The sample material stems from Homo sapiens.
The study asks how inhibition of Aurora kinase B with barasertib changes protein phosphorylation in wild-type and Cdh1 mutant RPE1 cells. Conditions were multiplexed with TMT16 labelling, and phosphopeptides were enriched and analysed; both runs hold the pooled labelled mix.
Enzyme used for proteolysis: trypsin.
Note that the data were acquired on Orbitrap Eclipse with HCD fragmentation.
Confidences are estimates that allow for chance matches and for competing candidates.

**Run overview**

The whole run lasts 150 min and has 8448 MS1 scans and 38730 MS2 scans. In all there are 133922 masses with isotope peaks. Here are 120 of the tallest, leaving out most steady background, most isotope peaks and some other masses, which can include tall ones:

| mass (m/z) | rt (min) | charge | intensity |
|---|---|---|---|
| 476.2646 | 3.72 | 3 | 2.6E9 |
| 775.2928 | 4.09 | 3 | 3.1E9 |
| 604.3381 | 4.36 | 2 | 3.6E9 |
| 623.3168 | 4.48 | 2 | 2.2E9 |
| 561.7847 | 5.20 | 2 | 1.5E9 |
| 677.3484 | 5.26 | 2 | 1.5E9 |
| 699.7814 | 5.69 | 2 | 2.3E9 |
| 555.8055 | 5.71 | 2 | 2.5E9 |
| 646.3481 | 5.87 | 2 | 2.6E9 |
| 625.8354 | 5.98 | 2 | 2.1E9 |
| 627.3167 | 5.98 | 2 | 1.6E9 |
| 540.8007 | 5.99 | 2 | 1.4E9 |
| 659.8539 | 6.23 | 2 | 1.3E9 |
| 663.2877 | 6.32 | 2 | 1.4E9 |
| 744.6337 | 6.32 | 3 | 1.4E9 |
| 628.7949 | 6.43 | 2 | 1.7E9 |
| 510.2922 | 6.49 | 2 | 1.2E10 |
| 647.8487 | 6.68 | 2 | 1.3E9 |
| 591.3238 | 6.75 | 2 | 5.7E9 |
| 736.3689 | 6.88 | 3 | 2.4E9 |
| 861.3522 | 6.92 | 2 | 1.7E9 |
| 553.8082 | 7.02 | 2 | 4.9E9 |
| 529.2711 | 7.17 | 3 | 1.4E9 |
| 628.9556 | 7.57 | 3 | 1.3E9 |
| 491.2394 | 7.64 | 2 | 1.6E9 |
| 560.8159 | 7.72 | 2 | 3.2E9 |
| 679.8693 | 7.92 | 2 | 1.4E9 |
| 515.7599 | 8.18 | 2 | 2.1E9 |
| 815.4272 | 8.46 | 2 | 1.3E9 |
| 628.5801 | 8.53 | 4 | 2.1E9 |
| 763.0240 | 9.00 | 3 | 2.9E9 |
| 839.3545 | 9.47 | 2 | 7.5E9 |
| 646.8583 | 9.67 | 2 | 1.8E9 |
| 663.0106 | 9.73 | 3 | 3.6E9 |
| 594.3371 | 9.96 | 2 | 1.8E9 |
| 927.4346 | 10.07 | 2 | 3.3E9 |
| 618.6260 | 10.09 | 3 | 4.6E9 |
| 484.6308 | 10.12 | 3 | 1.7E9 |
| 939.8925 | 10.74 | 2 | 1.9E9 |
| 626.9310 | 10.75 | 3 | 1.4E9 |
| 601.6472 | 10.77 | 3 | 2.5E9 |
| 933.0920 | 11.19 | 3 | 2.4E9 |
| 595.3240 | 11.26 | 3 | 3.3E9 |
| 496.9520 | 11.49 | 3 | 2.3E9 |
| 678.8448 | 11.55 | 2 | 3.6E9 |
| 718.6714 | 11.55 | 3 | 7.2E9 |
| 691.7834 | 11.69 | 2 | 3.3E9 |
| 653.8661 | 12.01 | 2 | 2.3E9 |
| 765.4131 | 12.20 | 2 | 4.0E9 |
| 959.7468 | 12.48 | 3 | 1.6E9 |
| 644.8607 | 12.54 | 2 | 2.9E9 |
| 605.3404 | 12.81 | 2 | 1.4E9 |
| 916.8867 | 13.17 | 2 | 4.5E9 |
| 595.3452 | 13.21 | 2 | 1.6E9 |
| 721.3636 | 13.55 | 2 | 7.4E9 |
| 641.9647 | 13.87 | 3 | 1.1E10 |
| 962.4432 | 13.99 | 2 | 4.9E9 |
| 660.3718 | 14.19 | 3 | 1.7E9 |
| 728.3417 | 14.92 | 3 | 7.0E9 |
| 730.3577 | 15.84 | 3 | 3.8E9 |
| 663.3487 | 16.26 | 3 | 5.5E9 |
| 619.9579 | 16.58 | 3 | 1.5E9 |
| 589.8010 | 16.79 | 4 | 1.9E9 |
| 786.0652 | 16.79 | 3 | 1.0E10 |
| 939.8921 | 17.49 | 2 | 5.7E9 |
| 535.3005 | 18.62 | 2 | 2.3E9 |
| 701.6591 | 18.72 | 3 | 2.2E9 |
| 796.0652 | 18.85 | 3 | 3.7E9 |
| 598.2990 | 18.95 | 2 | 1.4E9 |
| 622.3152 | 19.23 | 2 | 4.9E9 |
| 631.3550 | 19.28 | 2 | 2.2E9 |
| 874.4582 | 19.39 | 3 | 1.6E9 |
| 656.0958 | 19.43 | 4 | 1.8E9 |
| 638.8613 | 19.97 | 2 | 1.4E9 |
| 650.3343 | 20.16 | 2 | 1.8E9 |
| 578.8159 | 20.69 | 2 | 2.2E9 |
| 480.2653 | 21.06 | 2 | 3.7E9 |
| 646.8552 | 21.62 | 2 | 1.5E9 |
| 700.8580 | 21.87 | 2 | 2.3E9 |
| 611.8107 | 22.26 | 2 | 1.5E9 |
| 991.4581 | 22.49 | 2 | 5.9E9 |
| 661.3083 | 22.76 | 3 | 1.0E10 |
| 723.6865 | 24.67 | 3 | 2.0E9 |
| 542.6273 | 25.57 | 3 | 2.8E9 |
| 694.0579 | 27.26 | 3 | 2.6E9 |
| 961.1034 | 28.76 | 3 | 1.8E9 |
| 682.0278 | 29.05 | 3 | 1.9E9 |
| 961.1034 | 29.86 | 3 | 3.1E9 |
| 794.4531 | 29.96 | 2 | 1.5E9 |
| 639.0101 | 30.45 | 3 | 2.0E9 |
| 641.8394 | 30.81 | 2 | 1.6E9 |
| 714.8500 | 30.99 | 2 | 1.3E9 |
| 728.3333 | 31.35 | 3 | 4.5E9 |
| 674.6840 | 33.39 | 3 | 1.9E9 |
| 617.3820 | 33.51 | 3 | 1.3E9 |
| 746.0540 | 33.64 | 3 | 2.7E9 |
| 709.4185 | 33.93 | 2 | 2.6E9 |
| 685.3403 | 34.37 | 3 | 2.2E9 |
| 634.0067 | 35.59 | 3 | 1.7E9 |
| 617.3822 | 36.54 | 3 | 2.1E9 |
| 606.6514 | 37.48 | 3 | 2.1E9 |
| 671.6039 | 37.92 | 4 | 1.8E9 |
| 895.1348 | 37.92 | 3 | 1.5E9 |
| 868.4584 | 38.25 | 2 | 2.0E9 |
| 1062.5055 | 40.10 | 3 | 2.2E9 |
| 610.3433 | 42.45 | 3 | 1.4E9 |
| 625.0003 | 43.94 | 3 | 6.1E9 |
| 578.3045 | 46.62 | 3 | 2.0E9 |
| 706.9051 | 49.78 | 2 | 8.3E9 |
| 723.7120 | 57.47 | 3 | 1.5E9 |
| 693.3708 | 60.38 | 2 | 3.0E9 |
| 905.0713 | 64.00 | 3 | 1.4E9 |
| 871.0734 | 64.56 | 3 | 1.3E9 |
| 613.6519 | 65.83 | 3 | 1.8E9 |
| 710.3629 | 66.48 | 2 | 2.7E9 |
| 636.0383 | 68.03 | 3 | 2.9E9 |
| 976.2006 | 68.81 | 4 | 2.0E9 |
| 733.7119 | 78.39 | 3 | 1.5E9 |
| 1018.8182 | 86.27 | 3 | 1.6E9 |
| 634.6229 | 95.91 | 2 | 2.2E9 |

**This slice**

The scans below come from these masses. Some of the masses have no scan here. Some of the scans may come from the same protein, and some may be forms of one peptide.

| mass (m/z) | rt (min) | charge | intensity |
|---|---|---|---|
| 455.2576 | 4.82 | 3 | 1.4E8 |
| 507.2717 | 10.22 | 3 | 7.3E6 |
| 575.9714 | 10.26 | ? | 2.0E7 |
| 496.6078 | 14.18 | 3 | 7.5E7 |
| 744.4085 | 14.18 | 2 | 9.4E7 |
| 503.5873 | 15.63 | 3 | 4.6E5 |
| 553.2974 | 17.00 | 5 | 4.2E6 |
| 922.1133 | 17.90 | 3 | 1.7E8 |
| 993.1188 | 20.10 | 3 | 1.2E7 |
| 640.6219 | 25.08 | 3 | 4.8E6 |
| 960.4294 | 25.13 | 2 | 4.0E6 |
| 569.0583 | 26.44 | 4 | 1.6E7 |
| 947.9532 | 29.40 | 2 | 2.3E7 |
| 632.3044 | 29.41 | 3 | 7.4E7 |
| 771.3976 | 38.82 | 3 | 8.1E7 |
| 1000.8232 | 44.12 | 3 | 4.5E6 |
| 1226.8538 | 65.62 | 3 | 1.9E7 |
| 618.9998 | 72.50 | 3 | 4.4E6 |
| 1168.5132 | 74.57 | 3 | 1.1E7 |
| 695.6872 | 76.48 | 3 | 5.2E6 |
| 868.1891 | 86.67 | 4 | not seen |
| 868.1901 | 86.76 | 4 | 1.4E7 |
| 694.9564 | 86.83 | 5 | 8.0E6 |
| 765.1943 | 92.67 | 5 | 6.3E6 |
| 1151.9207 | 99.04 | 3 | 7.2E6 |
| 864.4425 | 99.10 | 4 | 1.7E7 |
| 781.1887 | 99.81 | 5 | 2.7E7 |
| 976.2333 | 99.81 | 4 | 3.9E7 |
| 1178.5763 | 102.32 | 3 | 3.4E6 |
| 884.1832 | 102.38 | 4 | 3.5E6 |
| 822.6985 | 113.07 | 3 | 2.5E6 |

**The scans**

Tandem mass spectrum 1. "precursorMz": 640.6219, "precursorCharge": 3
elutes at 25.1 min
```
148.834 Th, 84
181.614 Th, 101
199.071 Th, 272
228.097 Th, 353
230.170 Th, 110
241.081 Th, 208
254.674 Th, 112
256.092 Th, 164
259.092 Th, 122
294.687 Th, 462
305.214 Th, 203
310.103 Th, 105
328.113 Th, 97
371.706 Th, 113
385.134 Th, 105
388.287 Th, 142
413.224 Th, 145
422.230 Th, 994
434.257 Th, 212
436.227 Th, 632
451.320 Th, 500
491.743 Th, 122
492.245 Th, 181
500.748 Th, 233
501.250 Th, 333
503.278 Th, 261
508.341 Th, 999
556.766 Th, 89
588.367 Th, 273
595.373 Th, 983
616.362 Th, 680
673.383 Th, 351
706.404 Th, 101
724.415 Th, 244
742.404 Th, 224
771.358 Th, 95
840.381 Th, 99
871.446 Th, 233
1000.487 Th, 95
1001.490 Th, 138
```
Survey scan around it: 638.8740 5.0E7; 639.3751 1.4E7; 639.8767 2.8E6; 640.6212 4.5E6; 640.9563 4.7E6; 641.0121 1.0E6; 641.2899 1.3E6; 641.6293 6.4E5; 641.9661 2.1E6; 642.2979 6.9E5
Peak annotations: 451.320 y1 +K(+304.21), 508.341 y2 +G, 254.674 y2^2+, 595.373 y3 +S, 724.415 y4 +E, 434.257 b1 +(+304.21)-E, 771.358 b4 +S(+79.97)LG, 706.404 y4-18, 503.278 b2-98, 616.362 b3-98, 673.383 b4-98, 840.381 b5-98, 241.081 EE-18 internal, 259.092 EE internal, 305.214 tag ion
First choice: (+304.21)-ES(+79.97)LGS(+79.97)EEESGK(+304.21)
Confidence: 99%
Close rivals: none in contention
Protein: FACT complex subunit SPT16 (SUPT16H, Q9Y5B9)

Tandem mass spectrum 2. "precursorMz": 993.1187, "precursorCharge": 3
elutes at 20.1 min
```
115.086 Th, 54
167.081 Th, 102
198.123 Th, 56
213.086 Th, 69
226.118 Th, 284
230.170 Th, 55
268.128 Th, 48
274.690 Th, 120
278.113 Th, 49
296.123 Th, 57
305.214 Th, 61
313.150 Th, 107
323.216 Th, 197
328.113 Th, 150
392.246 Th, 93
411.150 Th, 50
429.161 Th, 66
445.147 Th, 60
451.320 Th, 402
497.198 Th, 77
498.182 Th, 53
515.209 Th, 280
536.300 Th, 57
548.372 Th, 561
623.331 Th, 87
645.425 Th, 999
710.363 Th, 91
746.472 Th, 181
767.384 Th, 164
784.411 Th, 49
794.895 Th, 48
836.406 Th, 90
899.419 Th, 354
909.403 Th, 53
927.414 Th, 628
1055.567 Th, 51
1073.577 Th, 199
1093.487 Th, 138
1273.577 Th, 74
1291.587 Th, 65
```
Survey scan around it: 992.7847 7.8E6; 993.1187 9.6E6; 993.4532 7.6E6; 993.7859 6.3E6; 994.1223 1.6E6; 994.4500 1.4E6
Peak annotations: 451.320 y1 +K(+304.21), 548.372 y2 +P, 274.690 y2^2+, 645.425 y3 +P, 323.216 y3^2+, 746.472 y4 +T, 1073.577 y7 +PDD, 392.246 b1 +(+304.21)-S, 536.300 b3 +SG, 623.331 b4 +S, 710.363 b5 +S, 767.384 b6 +G, 927.414 b7 +C(+57.02), 1055.567 y7-18, 836.406 y13-17^2+, 909.403 b7-18, 1093.487 b9-98, 1291.587 b11-98, 899.419 a7, 198.123 PQ-28 internal, 213.086 DP internal, 226.118 PQ internal, 313.150 PQS internal, 328.113 DPD internal, 429.161 PDDT internal, 515.209 PQSSD internal, 305.214 tag ion
First choice: (+304.21)-SSGSSGC(+57.02)PS(+79.97)PTPQSSDPDDTPPK(+304.21) as its M+1 isotope
Confidence: 75%
Close rivals: (+304.21)-SSGSSGC(+57.02)PSPT(+79.97)PQSSDPDDTPPK(+304.21) as its M+1 isotope (15%); (+304.21)-SSGSSGC(+57.02)PSPTPQSS(+79.97)DPDDTPPK(+304.21) as its M+1 isotope (5%)
Protein: Chromobox protein homolog 6 (CBX6, O95503)

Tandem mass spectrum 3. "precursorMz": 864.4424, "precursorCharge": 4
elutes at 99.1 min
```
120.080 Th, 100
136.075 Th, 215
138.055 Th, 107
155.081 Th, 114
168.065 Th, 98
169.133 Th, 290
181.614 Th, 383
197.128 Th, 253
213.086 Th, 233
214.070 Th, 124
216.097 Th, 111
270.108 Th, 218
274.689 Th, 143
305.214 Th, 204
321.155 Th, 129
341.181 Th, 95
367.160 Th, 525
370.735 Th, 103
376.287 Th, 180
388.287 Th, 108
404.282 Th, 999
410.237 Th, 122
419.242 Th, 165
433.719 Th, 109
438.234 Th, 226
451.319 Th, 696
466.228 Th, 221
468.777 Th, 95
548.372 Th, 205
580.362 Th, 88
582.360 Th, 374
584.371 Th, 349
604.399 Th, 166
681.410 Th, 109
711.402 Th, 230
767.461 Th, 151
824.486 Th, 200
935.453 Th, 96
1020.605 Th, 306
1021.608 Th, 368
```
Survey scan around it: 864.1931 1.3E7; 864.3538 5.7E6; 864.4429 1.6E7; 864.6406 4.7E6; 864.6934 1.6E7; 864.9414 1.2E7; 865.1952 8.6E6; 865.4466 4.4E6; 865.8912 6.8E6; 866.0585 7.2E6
Peak annotations: 451.319 y1 +K(+304.21), 582.360 y2 +M, 711.402 y3 +E, 824.486 y4 +L, 1020.605 y6 +PV, 404.282 b1 +(+304.21)-V, 584.371 b3-98, 935.453 b6-18, 376.287 a1, 270.108 GPD internal, 367.160 PGPD internal, 466.228 PGPDV internal, 305.214 tag ion, 1021.608 y6 iso1
First choice: (+304.21)-VPT(+79.97)PSSVASAETNSQQPGPDVPVLEMK(+304.21) as its M+1 isotope
Confidence: 85%
Close rivals: none in contention
Protein: CREB-binding protein (CREBBP, Q92793)

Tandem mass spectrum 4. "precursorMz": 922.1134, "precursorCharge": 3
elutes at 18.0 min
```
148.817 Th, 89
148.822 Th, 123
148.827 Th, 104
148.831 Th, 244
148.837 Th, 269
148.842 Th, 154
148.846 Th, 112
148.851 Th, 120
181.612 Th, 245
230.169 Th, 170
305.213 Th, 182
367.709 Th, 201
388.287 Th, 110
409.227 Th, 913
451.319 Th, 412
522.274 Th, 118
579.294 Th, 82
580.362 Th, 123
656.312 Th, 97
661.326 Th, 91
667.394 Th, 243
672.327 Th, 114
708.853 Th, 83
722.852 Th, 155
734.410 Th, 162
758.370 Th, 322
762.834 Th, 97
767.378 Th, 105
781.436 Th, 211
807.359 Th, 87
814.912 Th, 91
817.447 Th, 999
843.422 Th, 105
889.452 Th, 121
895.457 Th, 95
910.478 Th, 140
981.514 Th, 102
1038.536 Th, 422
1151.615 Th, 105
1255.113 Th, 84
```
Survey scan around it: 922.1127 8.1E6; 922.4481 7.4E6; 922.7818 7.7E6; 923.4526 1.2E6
Peak annotations: 451.319 y1 +K(+304.21), 580.362 y2 +E, 667.394 y3 +S, 781.436 y4 +N, 910.478 y5 +E, 981.514 y6 +A, 1038.536 y7 +G, 1151.615 y8 +I, 734.410 b4, 367.709 b4^2+, 807.359 b12^2+, 817.447 b5-98, 409.227 b5-98^2+, 522.274 b7-98^2+, 579.294 b8-98^2+, 672.327 b10-98^2+, 722.852 b11-98^2+, 762.834 b11-18^2+, 758.370 b12-98^2+, 814.912 b13-98^2+, 843.422 b14-98^2+, 889.452 precursor-98^3+, 305.213 tag ion
First choice: (+304.21)-TGRDT(+79.97)PENGETAIGAENSEK(+304.21)
Confidence: 99%
Close rivals: none in contention
Protein: Formin-binding protein 4 (FNBP4, Q8N3X1)

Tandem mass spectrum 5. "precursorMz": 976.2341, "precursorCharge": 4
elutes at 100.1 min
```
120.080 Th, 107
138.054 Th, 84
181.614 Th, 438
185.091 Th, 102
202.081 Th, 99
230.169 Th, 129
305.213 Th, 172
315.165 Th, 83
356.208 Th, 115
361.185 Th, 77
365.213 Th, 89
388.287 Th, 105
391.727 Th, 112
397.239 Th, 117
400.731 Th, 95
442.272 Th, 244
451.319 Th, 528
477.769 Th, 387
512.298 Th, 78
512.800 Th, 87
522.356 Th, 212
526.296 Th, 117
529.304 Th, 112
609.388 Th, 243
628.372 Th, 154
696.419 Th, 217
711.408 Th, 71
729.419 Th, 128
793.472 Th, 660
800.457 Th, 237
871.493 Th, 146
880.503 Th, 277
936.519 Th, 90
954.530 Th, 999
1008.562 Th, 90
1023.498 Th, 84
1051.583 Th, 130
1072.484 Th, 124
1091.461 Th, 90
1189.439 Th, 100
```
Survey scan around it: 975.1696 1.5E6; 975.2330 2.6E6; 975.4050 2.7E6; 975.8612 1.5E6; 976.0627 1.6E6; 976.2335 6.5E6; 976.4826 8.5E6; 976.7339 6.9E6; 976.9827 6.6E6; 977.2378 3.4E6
Peak annotations: 451.319 y1 +K(+304.21), 522.356 y2 +A, 609.388 y3 +S, 696.419 y4 +S, 793.472 y5 +P, 397.239 y5^2+, 880.503 y6 +S, 1008.562 y7 +Q, 442.272 b1 +(+304.21)-H, 529.304 b2 +S, 628.372 b3 +V, 729.419 b4 +T, 365.213 b4^2+, 800.457 b5 +A, 400.731 b5^2+, 871.493 b6 +A, 711.408 b4-18, 356.208 b4-18^2+, 391.727 b5-18^2+, 954.530 b7-98, 477.769 b7-98^2+, 1051.583 b8-98, 526.296 b8-98^2+, 185.091 SP internal, 202.081 SN internal, 315.165 LSN internal, 305.213 tag ion
First choice: (+304.21)-HSVTAAT(+79.97)PPPS(+79.97)PTSGESGDLLSNLLQSPSSAK(+304.21)
Confidence: 50%
Close rivals: (+304.21)-HSVTAAT(+79.97)PPPSPTSGES(+79.97)GDLLSNLLQSPSSAK(+304.21) (10%); (+304.21)-HSVTAAT(+79.97)PPPSPTS(+79.97)GESGDLLSNLLQSPSSAK(+304.21) (10%); (+304.21)-HSVTAAT(+79.97)PPPSPTSGESGDLLS(+79.97)NLLQSPSSAK(+304.21) (10%)
Protein: Exportin-6 (XPO6, Q96QU8)

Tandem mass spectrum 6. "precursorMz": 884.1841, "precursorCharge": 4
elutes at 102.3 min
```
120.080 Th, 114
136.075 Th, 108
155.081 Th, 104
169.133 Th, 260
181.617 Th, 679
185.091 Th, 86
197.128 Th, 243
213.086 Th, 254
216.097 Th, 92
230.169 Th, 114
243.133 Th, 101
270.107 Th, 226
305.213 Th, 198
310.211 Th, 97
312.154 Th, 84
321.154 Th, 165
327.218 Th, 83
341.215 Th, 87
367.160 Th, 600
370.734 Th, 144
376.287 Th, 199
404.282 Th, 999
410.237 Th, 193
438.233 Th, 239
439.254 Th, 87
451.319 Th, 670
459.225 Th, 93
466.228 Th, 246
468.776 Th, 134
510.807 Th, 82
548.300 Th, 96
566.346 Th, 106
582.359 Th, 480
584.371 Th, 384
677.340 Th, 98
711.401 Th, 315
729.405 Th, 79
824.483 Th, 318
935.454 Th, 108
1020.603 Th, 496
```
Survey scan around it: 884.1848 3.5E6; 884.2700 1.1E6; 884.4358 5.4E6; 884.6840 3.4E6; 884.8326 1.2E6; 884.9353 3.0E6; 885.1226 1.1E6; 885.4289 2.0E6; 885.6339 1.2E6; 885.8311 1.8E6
Peak annotations: 451.319 y1 +K(+304.21), 582.359 y2 +M, 711.401 y3 +E, 824.483 y4 +L, 1020.603 y6 +PV, 510.807 y6^2+, 404.282 b1 +(+304.21)-V, 584.371 b3-98, 935.454 b6-98, 376.287 a1, 155.081 PG internal, 169.133 VP-28 internal, 185.091 PD-28 internal, 197.128 VP internal, 213.086 PD internal, 216.097 TN internal, 243.133 LE internal, 270.107 GPD internal, 310.211 PVL internal, 312.154 PDV internal, 367.160 PGPD internal, 439.254 PVLE internal, 466.228 PGPDV internal, 305.213 tag ion
First choice: (+304.21)-VPT(+79.97)PS(+79.97)SVASAETNSQQPGPDVPVLEMK(+304.21)
Confidence: 35%
Close rivals: (+304.21)-VPT(+79.97)PSS(+79.97)VASAETNSQQPGPDVPVLEMK(+304.21) (35%); (+304.21)-VPT(+79.97)PSSVAS(+79.97)AETNSQQPGPDVPVLEMK(+304.21) (10%); (+304.21)-VPT(+79.97)PSSVASAETNS(+79.97)QQPGPDVPVLEMK(+304.21) (5%)
Protein: CREB-binding protein (CREBBP, Q92793)

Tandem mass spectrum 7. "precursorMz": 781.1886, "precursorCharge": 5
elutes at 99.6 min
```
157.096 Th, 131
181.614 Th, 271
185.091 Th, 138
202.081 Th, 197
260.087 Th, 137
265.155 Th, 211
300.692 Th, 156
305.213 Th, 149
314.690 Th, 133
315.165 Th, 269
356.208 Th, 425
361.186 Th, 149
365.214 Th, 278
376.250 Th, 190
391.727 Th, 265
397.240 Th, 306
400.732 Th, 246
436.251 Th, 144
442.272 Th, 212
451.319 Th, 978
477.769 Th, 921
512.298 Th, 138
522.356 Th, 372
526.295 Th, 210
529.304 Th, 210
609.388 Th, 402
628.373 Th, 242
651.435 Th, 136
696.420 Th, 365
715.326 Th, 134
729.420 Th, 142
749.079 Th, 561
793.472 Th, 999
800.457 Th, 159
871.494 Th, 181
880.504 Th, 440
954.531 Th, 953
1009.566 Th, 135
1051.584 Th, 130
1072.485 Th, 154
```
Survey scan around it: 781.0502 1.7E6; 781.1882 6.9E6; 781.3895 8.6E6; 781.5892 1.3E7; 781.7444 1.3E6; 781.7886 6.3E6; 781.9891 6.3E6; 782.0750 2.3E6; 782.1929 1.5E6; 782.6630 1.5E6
Peak annotations: 451.319 y1 +K(+304.21), 522.356 y2 +A, 609.388 y3 +S, 696.420 y4 +S, 793.472 y5 +P, 397.240 y5^2+, 880.504 y6 +S, 442.272 b1 +(+304.21)-H, 529.304 b2 +S, 265.155 b2^2+, 628.373 b3 +V, 314.690 b3^2+, 729.420 b4 +T, 365.214 b4^2+, 800.457 b5 +A, 400.732 b5^2+, 871.494 b6 +A, 436.251 b6^2+, 356.208 b4-18^2+, 391.727 b5-18^2+, 954.531 b7-98, 477.769 b7-98^2+, 1051.584 b8-98, 526.295 b8-98^2+, 157.096 SP-28 internal, 185.091 SP internal, 202.081 SN internal, 260.087 SGD internal, 315.165 LSN internal, 305.213 tag ion
First choice: (+304.21)-HSVTAAT(+79.97)PPPS(+79.97)PTSGESGDLLSNLLQSPSSAK(+304.21)
Confidence: 55%
Close rivals: (+304.21)-HSVTAAT(+79.97)PPPSPTS(+79.97)GESGDLLSNLLQSPSSAK(+304.21) (10%); (+304.21)-HSVTAAT(+79.97)PPPSPTSGES(+79.97)GDLLSNLLQSPSSAK(+304.21) (10%); (+304.21)-HSVTAAT(+79.97)PPPSPTSGESGDLLS(+79.97)NLLQSPSSAK(+304.21) (10%)
Protein: Exportin-6 (XPO6, Q96QU8), if the peptide is right

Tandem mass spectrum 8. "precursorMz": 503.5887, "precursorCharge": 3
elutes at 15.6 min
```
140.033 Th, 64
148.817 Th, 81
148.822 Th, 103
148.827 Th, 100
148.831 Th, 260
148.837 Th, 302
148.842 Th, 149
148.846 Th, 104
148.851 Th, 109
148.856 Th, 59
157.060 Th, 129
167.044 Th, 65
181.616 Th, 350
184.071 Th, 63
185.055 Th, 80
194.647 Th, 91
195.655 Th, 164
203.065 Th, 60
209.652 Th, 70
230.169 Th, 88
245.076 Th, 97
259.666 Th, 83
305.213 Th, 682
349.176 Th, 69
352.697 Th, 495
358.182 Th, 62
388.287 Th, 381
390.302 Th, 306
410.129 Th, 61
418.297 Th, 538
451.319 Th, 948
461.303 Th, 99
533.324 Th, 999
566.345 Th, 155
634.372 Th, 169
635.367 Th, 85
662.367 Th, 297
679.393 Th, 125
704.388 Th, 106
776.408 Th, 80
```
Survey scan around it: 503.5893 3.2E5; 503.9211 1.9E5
Peak annotations: 451.319 y1 +K(+304.21), 566.345 y2 +D, 418.297 b1 +(+304.21)-I, 533.324 b2 +D, 662.367 b3 +E, 776.408 b4 +N, 635.367 y3-98, 390.302 a1, 634.372 a3, 245.076 DE internal, 305.213 tag ion
First choice: (+304.21)-IDENS(+79.97)DK(+304.21)
Confidence: 99%
Close rivals: none in contention
Protein: Formin-binding protein 4 (FNBP4, Q8N3X1)

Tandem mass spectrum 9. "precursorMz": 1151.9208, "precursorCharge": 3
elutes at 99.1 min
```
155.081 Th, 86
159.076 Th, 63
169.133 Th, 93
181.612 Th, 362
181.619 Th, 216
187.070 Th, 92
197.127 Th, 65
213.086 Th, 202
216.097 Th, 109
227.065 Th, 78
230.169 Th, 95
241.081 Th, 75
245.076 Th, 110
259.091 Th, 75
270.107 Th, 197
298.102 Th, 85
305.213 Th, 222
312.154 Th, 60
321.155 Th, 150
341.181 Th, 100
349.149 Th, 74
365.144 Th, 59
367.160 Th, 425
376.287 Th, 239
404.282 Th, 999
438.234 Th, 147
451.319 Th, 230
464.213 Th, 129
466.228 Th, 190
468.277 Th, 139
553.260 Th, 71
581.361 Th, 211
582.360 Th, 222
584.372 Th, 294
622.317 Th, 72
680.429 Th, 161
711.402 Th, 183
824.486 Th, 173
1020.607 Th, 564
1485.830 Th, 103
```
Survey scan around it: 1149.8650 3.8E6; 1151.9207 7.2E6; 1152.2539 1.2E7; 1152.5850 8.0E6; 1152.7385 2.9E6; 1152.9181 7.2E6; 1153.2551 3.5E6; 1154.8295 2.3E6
Peak annotations: 451.319 y1 +K(+304.21), 582.360 y2 +M, 711.402 y3 +E, 824.486 y4 +L, 1020.607 y6 +PV, 1485.830 y11, 404.282 b1 +(+304.21)-V, 584.372 b3-98, 376.287 a1, 155.081 PG internal, 159.076 AS internal, 169.133 VP-28 internal, 197.127 VP internal, 213.086 PD internal, 216.097 TN internal, 270.107 GPD internal, 312.154 PDV internal, 367.160 PGPD internal, 466.228 PGPDV internal, 305.213 tag ion
First choice: (+304.21)-VPT(+79.97)PSSVASAETNSQQPGPDVPVLEMK(+304.21)
Confidence: 60%
Close rivals: (+304.21)-VPTPS(+79.97)SVASAETNSQQPGPDVPVLEMK(+304.21) (10%); (+304.21)-VPTPSS(+79.97)VASAETNSQQPGPDVPVLEMK(+304.21) (10%)
Protein: CREB-binding protein (CREBBP, Q92793)

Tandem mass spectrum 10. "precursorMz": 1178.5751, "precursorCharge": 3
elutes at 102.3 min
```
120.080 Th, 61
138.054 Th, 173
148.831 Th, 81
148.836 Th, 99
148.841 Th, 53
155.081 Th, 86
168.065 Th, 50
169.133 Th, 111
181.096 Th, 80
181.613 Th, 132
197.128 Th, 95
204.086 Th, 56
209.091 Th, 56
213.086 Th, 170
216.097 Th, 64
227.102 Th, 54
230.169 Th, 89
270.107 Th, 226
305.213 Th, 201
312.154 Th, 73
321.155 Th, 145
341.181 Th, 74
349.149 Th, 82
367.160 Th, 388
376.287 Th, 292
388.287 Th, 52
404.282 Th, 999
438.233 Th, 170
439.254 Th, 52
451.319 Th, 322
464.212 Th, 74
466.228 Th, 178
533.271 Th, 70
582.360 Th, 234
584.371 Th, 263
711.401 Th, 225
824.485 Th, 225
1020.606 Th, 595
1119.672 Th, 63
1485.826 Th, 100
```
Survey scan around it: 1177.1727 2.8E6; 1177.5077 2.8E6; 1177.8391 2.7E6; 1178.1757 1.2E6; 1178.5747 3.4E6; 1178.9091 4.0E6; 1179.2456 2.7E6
Peak annotations: 451.319 y1 +K(+304.21), 582.360 y2 +M, 711.401 y3 +E, 824.485 y4 +L, 1020.606 y6 +PV, 1119.672 y7 +V, 1485.826 y11, 404.282 b1 +(+304.21)-V, 584.371 b3-98, 376.287 a1, 155.081 PG internal, 169.133 VP-28 internal, 197.128 VP internal, 213.086 PD internal, 216.097 TN internal, 270.107 GPD internal, 312.154 PDV internal, 367.160 PGPD internal, 439.254 PVLE internal, 466.228 PGPDV internal, 305.213 tag ion
First choice: (+304.21)-VPT(+79.97)PSS(+79.97)VASAETNSQQPGPDVPVLEMK(+304.21)
Confidence: 15%
Close rivals: (+304.21)-VPT(+79.97)PS(+79.97)SVASAETNSQQPGPDVPVLEMK(+304.21) (15%); (+304.21)-VPT(+79.97)PSSVAS(+79.97)AETNSQQPGPDVPVLEMK(+304.21) (15%); (+304.21)-VPT(+79.97)PSSVASAETNS(+79.97)QQPGPDVPVLEMK(+304.21) (15%)
Protein: CREB-binding protein (CREBBP, Q92793), if the peptide is right

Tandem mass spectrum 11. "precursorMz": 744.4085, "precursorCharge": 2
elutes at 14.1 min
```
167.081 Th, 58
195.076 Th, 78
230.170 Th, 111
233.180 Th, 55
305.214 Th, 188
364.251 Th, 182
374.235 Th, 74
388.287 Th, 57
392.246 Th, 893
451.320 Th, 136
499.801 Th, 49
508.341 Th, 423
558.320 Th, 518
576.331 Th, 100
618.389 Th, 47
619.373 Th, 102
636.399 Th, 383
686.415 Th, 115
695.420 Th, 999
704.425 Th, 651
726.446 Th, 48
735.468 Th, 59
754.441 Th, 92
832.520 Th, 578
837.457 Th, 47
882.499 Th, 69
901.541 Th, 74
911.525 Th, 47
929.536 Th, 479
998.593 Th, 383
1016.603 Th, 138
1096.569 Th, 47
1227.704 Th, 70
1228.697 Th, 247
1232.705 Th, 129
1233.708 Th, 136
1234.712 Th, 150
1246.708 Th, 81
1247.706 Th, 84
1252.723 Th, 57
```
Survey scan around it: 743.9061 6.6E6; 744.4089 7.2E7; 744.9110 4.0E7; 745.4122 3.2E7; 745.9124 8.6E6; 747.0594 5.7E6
Peak annotations: 451.320 y1 +K(+304.21), 508.341 y2 +G, 636.399 y3 +Q, 735.468 y4 +V, 832.520 y5 +P, 1096.569 y7 +PS(+79.97), 392.246 b1 +(+304.21)-S, 618.389 y3-18, 619.373 y3-17, 901.541 y6-98, 998.593 y7-98, 499.801 y7-98^2+, 558.320 b3-98, 754.441 b5-98, 882.499 b6-98, 364.251 a1, 695.420 precursor-98^2+, 305.214 tag ion
First choice: (+304.21)-SPS(+79.97)PVQGK(+304.21)
Confidence: 99%
Close rivals: none in contention
Protein: E3 ubiquitin-protein ligase ZFP91 (ZFP91, Q96JP5)

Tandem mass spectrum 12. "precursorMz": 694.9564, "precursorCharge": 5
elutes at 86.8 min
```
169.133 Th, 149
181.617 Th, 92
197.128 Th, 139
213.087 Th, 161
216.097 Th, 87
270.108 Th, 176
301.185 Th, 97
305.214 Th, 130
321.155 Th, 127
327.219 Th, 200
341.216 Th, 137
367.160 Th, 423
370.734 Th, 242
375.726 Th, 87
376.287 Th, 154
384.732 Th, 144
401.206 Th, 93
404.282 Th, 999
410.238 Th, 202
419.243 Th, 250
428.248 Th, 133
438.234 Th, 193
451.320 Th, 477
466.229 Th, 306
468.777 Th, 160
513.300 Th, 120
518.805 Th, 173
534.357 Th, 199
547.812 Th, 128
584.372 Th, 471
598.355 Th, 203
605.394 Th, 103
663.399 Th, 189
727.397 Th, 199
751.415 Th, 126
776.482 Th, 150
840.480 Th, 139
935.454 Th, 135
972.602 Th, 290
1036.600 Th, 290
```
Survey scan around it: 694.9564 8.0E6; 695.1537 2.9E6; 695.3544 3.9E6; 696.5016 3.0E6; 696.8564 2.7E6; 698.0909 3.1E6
Peak annotations: 451.320 y1 +K(+304.21), 598.355 y2 +M(+15.99), 727.397 y3 +E, 840.480 y4 +L, 1036.600 y6 +PV, 518.805 y6^2+, 751.415 y11^2+, 404.282 b1 +(+304.21)-V, 534.357 y2-64, 663.399 y3-64, 776.482 y4-64, 972.602 y6-64, 584.372 b3-98, 935.454 b6-18, 376.287 a1, 169.133 VP-28 internal, 197.128 VP internal, 213.087 PD internal, 216.097 TN internal, 270.108 GPD internal, 367.160 PGPD internal, 466.229 PGPDV internal, 305.214 tag ion
First choice: (+304.21)-VPT(+79.97)PSSVASAETNSQQPGPDVPVLEM(+15.99)K(+304.21) as its M+1 isotope
Confidence: 85%
Close rivals: none in contention
Protein: CREB-binding protein (CREBBP, Q92793)

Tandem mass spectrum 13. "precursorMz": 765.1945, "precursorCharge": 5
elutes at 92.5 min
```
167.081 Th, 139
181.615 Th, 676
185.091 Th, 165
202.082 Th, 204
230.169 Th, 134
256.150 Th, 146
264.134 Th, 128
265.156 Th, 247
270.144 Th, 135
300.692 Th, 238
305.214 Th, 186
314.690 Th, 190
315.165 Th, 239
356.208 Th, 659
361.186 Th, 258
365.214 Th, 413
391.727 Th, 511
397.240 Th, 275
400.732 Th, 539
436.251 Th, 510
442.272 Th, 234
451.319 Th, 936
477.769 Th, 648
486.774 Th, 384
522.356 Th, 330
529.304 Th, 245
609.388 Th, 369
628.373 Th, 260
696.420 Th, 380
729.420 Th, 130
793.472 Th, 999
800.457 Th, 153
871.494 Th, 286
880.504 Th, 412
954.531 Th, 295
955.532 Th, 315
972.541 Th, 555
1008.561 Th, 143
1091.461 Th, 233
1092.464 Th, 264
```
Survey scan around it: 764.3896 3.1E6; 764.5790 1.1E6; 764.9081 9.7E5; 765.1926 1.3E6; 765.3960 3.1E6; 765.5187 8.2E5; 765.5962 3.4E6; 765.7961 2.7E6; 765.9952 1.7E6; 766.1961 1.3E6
Peak annotations: 451.319 y1 +K(+304.21), 522.356 y2 +A, 609.388 y3 +S, 696.420 y4 +S, 793.472 y5 +P, 397.240 y5^2+, 880.504 y6 +S, 1008.561 y7 +Q, 442.272 b1 +(+304.21)-H, 529.304 b2 +S, 265.156 b2^2+, 628.373 b3 +V, 314.690 b3^2+, 729.420 b4 +T, 365.214 b4^2+, 800.457 b5 +A, 400.732 b5^2+, 871.494 b6 +A, 436.251 b6^2+, 972.541 b7 +T, 486.774 b7^2+, 256.150 b2-18^2+, 356.208 b4-18^2+, 391.727 b5-18^2+, 954.531 b7-18, 477.769 b7-18^2+, 167.081 SP-18 internal, 185.091 SP internal, 202.082 SN internal, 270.144 ATP internal, 315.165 LSN internal, 305.214 tag ion, 955.532 b7-18 iso1
First choice: (+304.21)-HSVTAATPPPS(+79.97)PTSGESGDLLSNLLQSPSSAK(+304.21)
Confidence: 55%
Close rivals: (+304.21)-HSVTAATPPPSPTS(+79.97)GESGDLLSNLLQSPSSAK(+304.21) (10%); (+304.21)-HSVTAATPPPSPTSGES(+79.97)GDLLSNLLQSPSSAK(+304.21) (10%); (+304.21)-HSVTAATPPPSPTSGESGDLLS(+79.97)NLLQSPSSAK(+304.21) (5%)
Protein: Exportin-6 (XPO6, Q96QU8)

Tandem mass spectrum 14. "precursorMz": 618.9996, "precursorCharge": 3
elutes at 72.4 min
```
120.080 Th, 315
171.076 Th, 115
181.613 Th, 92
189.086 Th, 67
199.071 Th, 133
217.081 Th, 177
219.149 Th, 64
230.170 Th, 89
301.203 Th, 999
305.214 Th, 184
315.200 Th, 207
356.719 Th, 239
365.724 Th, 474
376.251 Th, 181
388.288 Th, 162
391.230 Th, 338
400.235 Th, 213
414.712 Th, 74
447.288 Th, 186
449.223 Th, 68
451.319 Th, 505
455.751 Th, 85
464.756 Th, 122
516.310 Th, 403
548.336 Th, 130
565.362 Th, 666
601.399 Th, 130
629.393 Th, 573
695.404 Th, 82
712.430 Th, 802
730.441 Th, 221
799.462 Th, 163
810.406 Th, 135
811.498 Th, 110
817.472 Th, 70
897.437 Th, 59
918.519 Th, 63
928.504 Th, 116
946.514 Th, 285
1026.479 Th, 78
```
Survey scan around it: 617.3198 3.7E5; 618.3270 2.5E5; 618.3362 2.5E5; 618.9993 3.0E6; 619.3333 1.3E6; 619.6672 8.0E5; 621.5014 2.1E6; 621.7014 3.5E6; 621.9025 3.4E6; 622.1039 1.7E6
Peak annotations: 451.319 y1 +K(+304.21), 565.362 y2 +N, 712.430 y3 +F, 356.719 y3^2+, 811.498 y4 +V, 376.251 b1 +(+304.21)-A, 447.288 b2 +A, 548.336 y2-17, 695.404 y3-17, 516.310 b3-98, 629.393 b4-98, 730.441 b5-98, 810.406 b5-18, 817.472 b6-98, 897.437 b6-18, 946.514 b7-98, 1026.479 b7-18, 171.076 TS-18 internal, 189.086 TS internal, 199.071 SE-18 internal, 217.081 SE internal, 120.080 Imm-F, 305.214 tag ion
First choice: (+304.21)-AAS(+79.97)ITSEVFNK(+304.21)
Confidence: 99%
Close rivals: none in contention
Protein: FACT complex subunit SPT16 (SUPT16H, Q9Y5B9)

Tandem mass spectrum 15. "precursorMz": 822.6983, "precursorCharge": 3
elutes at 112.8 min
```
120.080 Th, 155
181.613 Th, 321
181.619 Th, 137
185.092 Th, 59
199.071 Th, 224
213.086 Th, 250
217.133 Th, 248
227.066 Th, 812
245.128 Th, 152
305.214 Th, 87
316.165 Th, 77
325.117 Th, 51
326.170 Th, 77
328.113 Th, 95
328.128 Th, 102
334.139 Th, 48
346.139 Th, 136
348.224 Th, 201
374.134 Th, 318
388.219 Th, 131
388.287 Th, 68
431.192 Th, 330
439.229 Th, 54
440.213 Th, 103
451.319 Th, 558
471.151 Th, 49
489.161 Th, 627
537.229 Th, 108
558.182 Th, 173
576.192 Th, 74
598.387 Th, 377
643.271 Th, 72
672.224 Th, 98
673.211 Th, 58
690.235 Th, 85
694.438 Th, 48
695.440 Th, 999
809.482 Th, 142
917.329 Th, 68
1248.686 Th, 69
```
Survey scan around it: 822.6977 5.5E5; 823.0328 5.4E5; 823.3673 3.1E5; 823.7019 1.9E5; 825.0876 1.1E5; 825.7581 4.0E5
Peak annotations: 451.319 y1 +K(+304.21), 598.387 y2 +F, 695.440 y3 +P, 348.224 y3^2+, 809.482 y4 +N, 1248.686 y8, 227.066 b2-98, 374.134 b3-98, 489.161 b4-98, 576.192 b5-98, 690.235 b6-98, 185.092 DP-28 internal, 213.086 DP internal, 217.133 PF-28 internal, 245.128 PF internal, 316.165 PFA internal, 326.170 PDL internal, 328.113 DPD internal, 334.139 FAD internal, 431.192 PFAD internal, 439.229 LNNP internal, 440.213 PDLN internal, 643.271 PFADPD internal, 120.080 Imm-F, 305.214 tag ion
First choice: (+42.01)-S(+79.97)DFDSNPFADPDLNNPFK(+304.21)
Confidence: 99%
Close rivals: none in contention
Protein: Secretory carrier-associated membrane protein 1 (SCAMP1, O15126)

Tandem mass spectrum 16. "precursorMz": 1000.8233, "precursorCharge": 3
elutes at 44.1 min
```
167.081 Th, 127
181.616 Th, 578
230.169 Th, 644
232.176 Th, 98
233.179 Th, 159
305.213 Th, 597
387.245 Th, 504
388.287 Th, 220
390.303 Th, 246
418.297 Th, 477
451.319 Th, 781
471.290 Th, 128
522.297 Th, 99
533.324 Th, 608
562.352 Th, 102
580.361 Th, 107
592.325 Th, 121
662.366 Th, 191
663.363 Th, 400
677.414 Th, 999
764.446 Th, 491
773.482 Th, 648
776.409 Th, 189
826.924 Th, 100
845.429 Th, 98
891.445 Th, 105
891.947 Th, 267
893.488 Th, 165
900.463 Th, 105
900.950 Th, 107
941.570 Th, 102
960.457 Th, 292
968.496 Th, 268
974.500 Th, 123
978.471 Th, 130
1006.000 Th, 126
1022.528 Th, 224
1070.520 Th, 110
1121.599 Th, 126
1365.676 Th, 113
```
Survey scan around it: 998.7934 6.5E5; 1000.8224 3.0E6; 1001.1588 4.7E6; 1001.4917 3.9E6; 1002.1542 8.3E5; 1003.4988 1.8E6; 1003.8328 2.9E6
Relative to scan 8, this peptide measures about 1491.70 Da heavier. The peaks in common include scan 8's b1, b2, b3, b4 and y1.
Peak annotations: 451.319 y1 +K(+304.21), 580.361 y2 +E, 677.414 y3 +P, 764.446 y4 +S, 893.488 y5 +E, 1022.528 y6 +E, 1121.599 y7 +V, 418.297 b1 +(+304.21)-I, 533.324 b2 +D, 662.366 b3 +E, 776.409 b4 +N, 562.352 y2-18, 845.429 b5-98, 960.457 b6-98, 826.924 b9-98^2+, 891.445 b10-98^2+, 390.303 a1, 305.213 tag ion
First choice: (+304.21)-IDENS(+79.97)DK(+304.21)EMEVEESPEK(+304.21)
Confidence: 99%
Close rivals: none in contention
Protein: Formin-binding protein 4 (FNBP4, Q8N3X1)

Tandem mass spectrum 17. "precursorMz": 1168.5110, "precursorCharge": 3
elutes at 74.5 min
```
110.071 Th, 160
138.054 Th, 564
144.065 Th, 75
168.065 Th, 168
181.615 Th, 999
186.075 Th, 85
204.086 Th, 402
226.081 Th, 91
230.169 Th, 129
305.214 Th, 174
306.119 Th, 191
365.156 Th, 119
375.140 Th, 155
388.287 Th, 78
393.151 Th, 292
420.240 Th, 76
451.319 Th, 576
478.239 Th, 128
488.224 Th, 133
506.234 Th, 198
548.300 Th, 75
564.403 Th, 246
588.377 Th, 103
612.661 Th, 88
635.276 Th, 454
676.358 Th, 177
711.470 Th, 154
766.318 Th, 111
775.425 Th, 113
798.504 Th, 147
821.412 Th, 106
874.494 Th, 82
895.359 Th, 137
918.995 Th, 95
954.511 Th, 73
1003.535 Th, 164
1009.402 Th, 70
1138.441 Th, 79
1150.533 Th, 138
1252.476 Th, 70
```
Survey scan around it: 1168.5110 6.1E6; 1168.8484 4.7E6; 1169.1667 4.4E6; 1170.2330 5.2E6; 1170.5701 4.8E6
Peak annotations: no assignments
First choice: no peptide assigned

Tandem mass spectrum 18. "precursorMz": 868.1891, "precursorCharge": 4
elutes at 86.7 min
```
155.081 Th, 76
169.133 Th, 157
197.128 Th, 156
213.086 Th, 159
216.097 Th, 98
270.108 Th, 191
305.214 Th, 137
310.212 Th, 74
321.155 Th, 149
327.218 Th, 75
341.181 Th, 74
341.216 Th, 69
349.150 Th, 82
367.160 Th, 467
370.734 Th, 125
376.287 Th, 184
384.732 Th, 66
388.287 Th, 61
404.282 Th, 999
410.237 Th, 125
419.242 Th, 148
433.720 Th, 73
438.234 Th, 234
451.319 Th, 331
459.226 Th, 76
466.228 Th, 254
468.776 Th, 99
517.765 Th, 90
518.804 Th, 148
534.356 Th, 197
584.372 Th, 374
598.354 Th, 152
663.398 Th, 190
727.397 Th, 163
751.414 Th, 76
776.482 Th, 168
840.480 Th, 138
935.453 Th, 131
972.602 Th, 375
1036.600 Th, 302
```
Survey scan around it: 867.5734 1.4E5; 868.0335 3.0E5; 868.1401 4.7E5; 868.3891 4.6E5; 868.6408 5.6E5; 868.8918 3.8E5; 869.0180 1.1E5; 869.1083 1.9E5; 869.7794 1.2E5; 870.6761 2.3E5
Peak annotations: 451.319 y1 +K(+304.21), 598.354 y2 +M(+15.99), 727.397 y3 +E, 840.480 y4 +L, 1036.600 y6 +PV, 518.804 y6^2+, 751.414 y11^2+, 404.282 b1 +(+304.21)-V, 534.356 y2-64, 663.398 y3-64, 776.482 y4-64, 972.602 y6-64, 584.372 b3-98, 935.453 b6-18, 376.287 a1, 155.081 PG internal, 169.133 VP-28 internal, 197.128 VP internal, 213.086 PD internal, 216.097 TN internal, 270.108 GPD internal, 310.212 PVL internal, 367.160 PGPD internal, 466.228 PGPDV internal, 305.214 tag ion
First choice: (+304.21)-VPT(+79.97)PSSVASAETNSQQPGPDVPVLEM(+15.99)K(+304.21)
Confidence: 90%
Close rivals: none in contention
Protein: CREB-binding protein (CREBBP, Q92793)

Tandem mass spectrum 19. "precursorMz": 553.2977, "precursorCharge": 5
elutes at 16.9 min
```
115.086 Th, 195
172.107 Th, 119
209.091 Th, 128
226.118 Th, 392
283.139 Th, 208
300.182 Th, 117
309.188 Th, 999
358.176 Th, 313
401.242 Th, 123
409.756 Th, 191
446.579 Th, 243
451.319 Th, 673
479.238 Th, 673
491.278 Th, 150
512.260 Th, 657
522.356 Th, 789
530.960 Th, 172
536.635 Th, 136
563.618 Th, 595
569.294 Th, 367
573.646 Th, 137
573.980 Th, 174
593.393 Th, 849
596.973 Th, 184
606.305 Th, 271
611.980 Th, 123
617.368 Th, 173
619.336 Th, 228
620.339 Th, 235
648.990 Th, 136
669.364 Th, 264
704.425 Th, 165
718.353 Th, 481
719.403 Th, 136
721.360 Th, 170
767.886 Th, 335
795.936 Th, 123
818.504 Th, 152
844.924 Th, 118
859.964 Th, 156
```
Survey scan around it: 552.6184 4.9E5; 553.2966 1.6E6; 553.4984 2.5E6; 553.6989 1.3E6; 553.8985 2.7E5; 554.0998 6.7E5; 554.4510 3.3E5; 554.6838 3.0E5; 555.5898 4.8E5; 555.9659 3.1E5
Peak annotations: 451.319 y1 +K(+304.21), 522.356 y2 +A, 593.393 y3 +A, 818.504 y5 +PQ, 409.756 y5^2+, 358.176 b3^2+ +(+304.21)-RSS(+79.97), 718.353 b10^2+, 479.238 b10^3+, 767.886 b11^2+ +V, 512.260 b11^3+, 844.924 b13^2+ +PG, 563.618 b13^3+, 606.305 b14^3+ +Q, 648.990 b15^3+ +Q, 704.425 y4-17, 401.242 y5-17^2+, 617.368 b3-98, 309.188 b3-98^2+, 669.364 b10-98^2+, 795.936 b13-98^2+, 859.964 b14-98^2+, 226.118 QP internal, 283.139 PGQ internal
First choice: (+304.21)-RSS(+79.97)PSARPPDVPGQQPQAAK(+304.21)
Confidence: 80%
Close rivals: (+304.21)-RS(+79.97)SPSARPPDVPGQQPQAAK(+304.21) (10%)
Protein: E3 ubiquitin-protein ligase ZFP91 (ZFP91, Q96JP5)

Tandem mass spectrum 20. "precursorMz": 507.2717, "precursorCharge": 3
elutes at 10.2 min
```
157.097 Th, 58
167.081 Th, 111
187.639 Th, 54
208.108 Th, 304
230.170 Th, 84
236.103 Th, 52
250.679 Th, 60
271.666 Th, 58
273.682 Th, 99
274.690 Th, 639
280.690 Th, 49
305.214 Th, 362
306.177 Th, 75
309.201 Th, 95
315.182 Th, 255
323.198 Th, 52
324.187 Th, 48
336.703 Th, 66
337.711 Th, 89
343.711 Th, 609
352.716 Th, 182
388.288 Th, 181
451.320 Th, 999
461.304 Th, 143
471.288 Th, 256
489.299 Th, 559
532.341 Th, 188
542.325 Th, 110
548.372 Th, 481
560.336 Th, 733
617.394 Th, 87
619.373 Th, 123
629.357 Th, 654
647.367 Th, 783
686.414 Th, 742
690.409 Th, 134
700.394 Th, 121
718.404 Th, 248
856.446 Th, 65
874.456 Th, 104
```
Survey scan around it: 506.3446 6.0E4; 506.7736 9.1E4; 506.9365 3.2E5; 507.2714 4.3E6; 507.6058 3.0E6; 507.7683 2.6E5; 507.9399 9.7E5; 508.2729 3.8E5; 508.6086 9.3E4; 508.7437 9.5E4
Peak annotations: 451.320 y1 +K(+304.21), 548.372 y2 +P, 274.690 y2^2+, 489.299 b2 +(+304.21)-PS, 560.336 b3 +A, 647.367 b4 +S, 718.404 b5 +A, 617.394 y3-98, 309.201 y3-98^2+, 352.716 y4-98^2+, 471.288 b2-18, 542.325 b3-18, 629.357 b4-18, 700.394 b5-18, 874.456 b7-98, 461.304 a2, 532.341 a3, 619.373 a4, 690.409 a5, 305.214 tag ion
First choice: (+304.21)-PSASASS(+79.97)PK(+304.21)
Confidence: 90%
Close rivals: (+304.21)-PSASAS(+79.97)SPK(+304.21) (5%)
Protein: Chromobox protein homolog 6 (CBX6, O95503)

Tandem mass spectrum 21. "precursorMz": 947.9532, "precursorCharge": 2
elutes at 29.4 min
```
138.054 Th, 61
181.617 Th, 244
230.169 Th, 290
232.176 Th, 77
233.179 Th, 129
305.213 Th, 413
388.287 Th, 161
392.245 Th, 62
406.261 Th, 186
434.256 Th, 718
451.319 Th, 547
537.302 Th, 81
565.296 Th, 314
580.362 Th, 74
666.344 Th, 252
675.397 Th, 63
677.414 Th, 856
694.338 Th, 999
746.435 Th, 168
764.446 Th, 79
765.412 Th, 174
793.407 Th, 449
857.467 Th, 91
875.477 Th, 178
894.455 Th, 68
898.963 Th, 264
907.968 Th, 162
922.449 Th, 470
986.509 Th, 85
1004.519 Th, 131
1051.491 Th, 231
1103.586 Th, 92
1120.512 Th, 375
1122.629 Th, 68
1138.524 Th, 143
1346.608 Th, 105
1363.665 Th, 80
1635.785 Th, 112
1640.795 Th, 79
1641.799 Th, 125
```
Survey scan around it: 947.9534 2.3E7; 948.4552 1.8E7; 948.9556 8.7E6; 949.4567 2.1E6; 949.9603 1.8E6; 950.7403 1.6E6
Relative to scan 16, this peptide measures about 1105.56 Da lighter. Recurring here: scan 16's y1, y2 and y3.
Peak annotations: 451.319 y1 +K(+304.21), 580.362 y2 +E, 677.414 y3 +P, 434.256 b1 +(+304.21)-E, 565.296 b2 +M, 694.338 b3 +E, 793.407 b4 +V, 922.449 b5 +E, 1051.491 b6 +E, 746.435 y4-98, 875.477 y5-98, 1004.519 y6-98, 1103.586 y7-98, 1363.665 y9-98, 1120.512 b7-98, 1346.608 b9-98, 406.261 a1, 537.302 a2, 666.344 a3, 765.412 a4, 894.455 a5, 898.963 precursor-98^2+, 305.213 tag ion
First choice: (+304.21)-EMEVEES(+79.97)PEK(+304.21)
Confidence: 99%
Close rivals: none in contention
Protein: Formin-binding protein 4 (FNBP4, Q8N3X1)

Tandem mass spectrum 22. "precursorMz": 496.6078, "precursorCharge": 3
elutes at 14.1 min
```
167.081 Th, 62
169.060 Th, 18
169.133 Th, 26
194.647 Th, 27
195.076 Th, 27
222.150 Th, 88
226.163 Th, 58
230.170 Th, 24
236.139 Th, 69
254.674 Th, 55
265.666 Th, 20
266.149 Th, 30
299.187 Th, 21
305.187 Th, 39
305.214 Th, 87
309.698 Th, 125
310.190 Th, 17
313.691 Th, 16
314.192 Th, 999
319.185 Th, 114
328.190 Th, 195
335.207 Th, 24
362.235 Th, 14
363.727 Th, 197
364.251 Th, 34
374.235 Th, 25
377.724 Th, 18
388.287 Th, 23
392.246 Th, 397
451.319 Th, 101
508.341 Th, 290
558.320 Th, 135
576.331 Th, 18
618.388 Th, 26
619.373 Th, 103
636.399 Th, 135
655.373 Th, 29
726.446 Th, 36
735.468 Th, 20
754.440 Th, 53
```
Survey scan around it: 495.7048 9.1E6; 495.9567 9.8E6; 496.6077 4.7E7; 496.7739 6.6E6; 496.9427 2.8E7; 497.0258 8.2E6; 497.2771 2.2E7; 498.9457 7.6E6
Same neutral mass as scan 11, at another charge and at about the same time. Recurring here: that scan's b1, y1, y2, y3 and y4.
Peak annotations: 451.319 y1 +K(+304.21), 226.163 y1^2+, 508.341 y2 +G, 254.674 y2^2+, 636.399 y3 +Q, 735.468 y4 +V, 392.246 b1 +(+304.21)-S, 618.388 y3-18, 619.373 y3-17, 310.190 y3-17^2+, 558.320 b3-98, 655.373 b4-98, 754.440 b5-98, 364.251 a1, 305.214 tag ion
First choice: (+304.21)-SPS(+79.97)PVQGK(+304.21)
Confidence: 98%
Close rivals: none in contention
Protein: E3 ubiquitin-protein ligase ZFP91 (ZFP91, Q96JP5)

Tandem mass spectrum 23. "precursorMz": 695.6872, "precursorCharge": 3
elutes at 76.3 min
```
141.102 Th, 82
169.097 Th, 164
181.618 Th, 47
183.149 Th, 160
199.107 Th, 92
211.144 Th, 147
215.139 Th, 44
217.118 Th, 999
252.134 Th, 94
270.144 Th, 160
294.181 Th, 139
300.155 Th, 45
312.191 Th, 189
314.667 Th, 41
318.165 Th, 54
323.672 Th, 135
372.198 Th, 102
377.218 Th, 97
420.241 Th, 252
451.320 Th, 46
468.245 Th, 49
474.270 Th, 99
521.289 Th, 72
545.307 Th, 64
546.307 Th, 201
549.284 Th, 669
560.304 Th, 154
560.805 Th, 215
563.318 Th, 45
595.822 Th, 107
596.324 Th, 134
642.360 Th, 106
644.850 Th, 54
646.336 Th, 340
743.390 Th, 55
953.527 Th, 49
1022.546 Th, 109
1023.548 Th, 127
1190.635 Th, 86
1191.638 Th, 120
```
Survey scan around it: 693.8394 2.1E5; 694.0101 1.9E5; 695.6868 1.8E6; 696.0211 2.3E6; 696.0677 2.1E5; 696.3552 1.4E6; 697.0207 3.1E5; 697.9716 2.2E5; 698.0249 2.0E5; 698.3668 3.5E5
Peak annotations: no assignments
First choice: not identified

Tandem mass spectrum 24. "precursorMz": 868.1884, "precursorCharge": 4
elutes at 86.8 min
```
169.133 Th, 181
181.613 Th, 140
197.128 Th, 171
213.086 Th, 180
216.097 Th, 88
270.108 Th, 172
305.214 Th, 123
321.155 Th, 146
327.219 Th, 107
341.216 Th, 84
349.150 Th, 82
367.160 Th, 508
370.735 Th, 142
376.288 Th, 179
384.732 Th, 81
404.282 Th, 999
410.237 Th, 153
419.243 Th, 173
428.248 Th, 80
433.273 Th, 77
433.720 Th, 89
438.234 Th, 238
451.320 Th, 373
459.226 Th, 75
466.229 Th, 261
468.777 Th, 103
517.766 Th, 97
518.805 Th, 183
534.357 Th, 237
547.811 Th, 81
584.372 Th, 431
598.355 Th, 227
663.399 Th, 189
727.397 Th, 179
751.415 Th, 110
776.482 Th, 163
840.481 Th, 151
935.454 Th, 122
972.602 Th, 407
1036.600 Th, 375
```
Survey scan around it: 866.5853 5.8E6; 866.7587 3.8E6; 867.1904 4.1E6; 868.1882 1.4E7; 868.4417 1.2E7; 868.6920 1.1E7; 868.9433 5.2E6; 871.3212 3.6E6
The same precursor as scan 18 and at about the same time. The peaks in common include that scan's b1, y1, y2, y3, y4, y6, y6^2+ and y11^2+.
Peak annotations: 451.320 y1 +K(+304.21), 598.355 y2 +M(+15.99), 727.397 y3 +E, 840.481 y4 +L, 1036.600 y6 +PV, 518.805 y6^2+, 751.415 y11^2+, 404.282 b1 +(+304.21)-V, 534.357 y2-64, 663.399 y3-64, 776.482 y4-64, 972.602 y6-64, 584.372 b3-98, 935.454 b6-18, 376.288 a1, 169.133 VP-28 internal, 197.128 VP internal, 213.086 PD internal, 216.097 TN internal, 270.108 GPD internal, 367.160 PGPD internal, 466.229 PGPDV internal, 305.214 tag ion
First choice: (+304.21)-VPT(+79.97)PSSVASAETNSQQPGPDVPVLEM(+15.99)K(+304.21)
Confidence: 90%
Close rivals: none in contention
Protein: CREB-binding protein (CREBBP, Q92793)

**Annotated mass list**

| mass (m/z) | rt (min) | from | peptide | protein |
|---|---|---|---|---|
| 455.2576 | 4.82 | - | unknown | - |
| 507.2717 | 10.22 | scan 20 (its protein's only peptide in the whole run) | (+304.21)-PSASASS(+79.97)PK(+304.21) (site uncertain) | CBX6 (rests on one peptide) |
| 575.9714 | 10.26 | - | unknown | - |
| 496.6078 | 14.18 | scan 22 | (+304.21)-SPS(+79.97)PVQGK(+304.21) | ZFP91 |
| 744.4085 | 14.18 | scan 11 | (+304.21)-SPS(+79.97)PVQGK(+304.21) | ZFP91 |
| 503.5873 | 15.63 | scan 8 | (+304.21)-IDENS(+79.97)DK(+304.21) | FNBP4 |
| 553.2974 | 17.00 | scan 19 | (+304.21)-RSS(+79.97)PSARPPDVPGQQPQAAK(+304.21) (site uncertain) | ZFP91 |
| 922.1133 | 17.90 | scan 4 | (+304.21)-TGRDT(+79.97)PENGETAIGAENSEK(+304.21) | FNBP4 |
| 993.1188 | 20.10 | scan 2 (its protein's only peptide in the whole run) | (+304.21)-SSGSSGC(+57.02)PS(+79.97)PTPQSSDPDDTPPK(+304.21) as its M+1 isotope (site uncertain) | CBX6 (rests on one peptide) |
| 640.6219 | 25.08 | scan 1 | (+304.21)-ES(+79.97)LGS(+79.97)EEESGK(+304.21) | SUPT16H |
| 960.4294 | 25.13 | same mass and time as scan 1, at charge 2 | (+304.21)-ES(+79.97)LGS(+79.97)EEESGK(+304.21) | SUPT16H |
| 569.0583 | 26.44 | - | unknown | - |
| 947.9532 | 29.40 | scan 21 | (+304.21)-EMEVEES(+79.97)PEK(+304.21) | FNBP4 |
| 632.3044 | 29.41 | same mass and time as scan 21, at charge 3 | (+304.21)-EMEVEES(+79.97)PEK(+304.21) | FNBP4 |
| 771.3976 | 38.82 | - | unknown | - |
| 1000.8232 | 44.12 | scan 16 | (+304.21)-IDENS(+79.97)DK(+304.21)EMEVEESPEK(+304.21) | FNBP4 |
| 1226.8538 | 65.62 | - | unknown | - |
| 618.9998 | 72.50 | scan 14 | (+304.21)-AAS(+79.97)ITSEVFNK(+304.21) | SUPT16H |
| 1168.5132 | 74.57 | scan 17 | unknown | - |
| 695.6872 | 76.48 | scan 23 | unknown | - |
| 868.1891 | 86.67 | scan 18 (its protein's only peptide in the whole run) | (+304.21)-VPT(+79.97)PSSVASAETNSQQPGPDVPVLEM(+15.99)K(+304.21) | CREBBP (rests on one peptide) |
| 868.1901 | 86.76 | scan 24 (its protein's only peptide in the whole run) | (+304.21)-VPT(+79.97)PSSVASAETNSQQPGPDVPVLEM(+15.99)K(+304.21) | CREBBP (rests on one peptide) |
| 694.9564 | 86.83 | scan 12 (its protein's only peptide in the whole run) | (+304.21)-VPT(+79.97)PSSVASAETNSQQPGPDVPVLEM(+15.99)K(+304.21) as its M+1 isotope | CREBBP (rests on one peptide) |
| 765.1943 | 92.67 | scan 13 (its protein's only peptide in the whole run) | (+304.21)-HSVTAATPPPS(+79.97)PTSGESGDLLSNLLQSPSSAK(+304.21) (site uncertain) | XPO6 (rests on one peptide) |
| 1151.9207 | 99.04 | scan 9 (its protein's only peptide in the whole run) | (+304.21)-VPT(+79.97)PSSVASAETNSQQPGPDVPVLEMK(+304.21) (site uncertain) | CREBBP (rests on one peptide) |
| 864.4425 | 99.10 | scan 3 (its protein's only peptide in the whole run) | (+304.21)-VPT(+79.97)PSSVASAETNSQQPGPDVPVLEMK(+304.21) as its M+1 isotope | CREBBP (rests on one peptide) |
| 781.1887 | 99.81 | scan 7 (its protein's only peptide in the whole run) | (+304.21)-HSVTAAT(+79.97)PPPS(+79.97)PTSGESGDLLSNLLQSPSSAK(+304.21) (uncertain) | XPO6, if the peptide is right (rests on one peptide) |
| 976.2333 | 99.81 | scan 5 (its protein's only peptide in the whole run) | (+304.21)-HSVTAAT(+79.97)PPPS(+79.97)PTSGESGDLLSNLLQSPSSAK(+304.21) (site uncertain) | XPO6 (rests on one peptide) |
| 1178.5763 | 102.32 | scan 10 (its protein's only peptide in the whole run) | (+304.21)-VPT(+79.97)PSS(+79.97)VASAETNSQQPGPDVPVLEMK(+304.21) (only a guess) | CREBBP, if the peptide is right (rests on one peptide) |
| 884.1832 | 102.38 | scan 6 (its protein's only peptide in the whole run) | (+304.21)-VPT(+79.97)PS(+79.97)SVASAETNSQQPGPDVPVLEMK(+304.21) (site uncertain) | CREBBP (rests on one peptide) |
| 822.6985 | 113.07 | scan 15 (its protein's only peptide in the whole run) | (+42.01)-S(+79.97)DFDSNPFADPDLNNPFK(+304.21) | SCAMP1 (rests on one peptide) |

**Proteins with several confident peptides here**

- Scans 1 and 14: 2 peptides of FACT complex subunit SPT16 (SUPT16H, Q9Y5B9). These scans cover residues 186-196 and 978-988 of its 1047 residues.
- Scans 2 and 20: 2 peptides of Chromobox protein homolog 6 (CBX6, O95503). These scans cover residues 101-109 and 272-294 of its 412 residues.
- Scans 4, 8, 16 and 21: 4 peptides of Formin-binding protein 4 (FNBP4, Q8N3X1). These scans cover residues 475-511 of its 1017 residues.
- Scans 11, 19 and 22: 2 peptides of E3 ubiquitin-protein ligase ZFP91 (ZFP91, Q96JP5). These scans cover residues 81-108 of its 570 residues.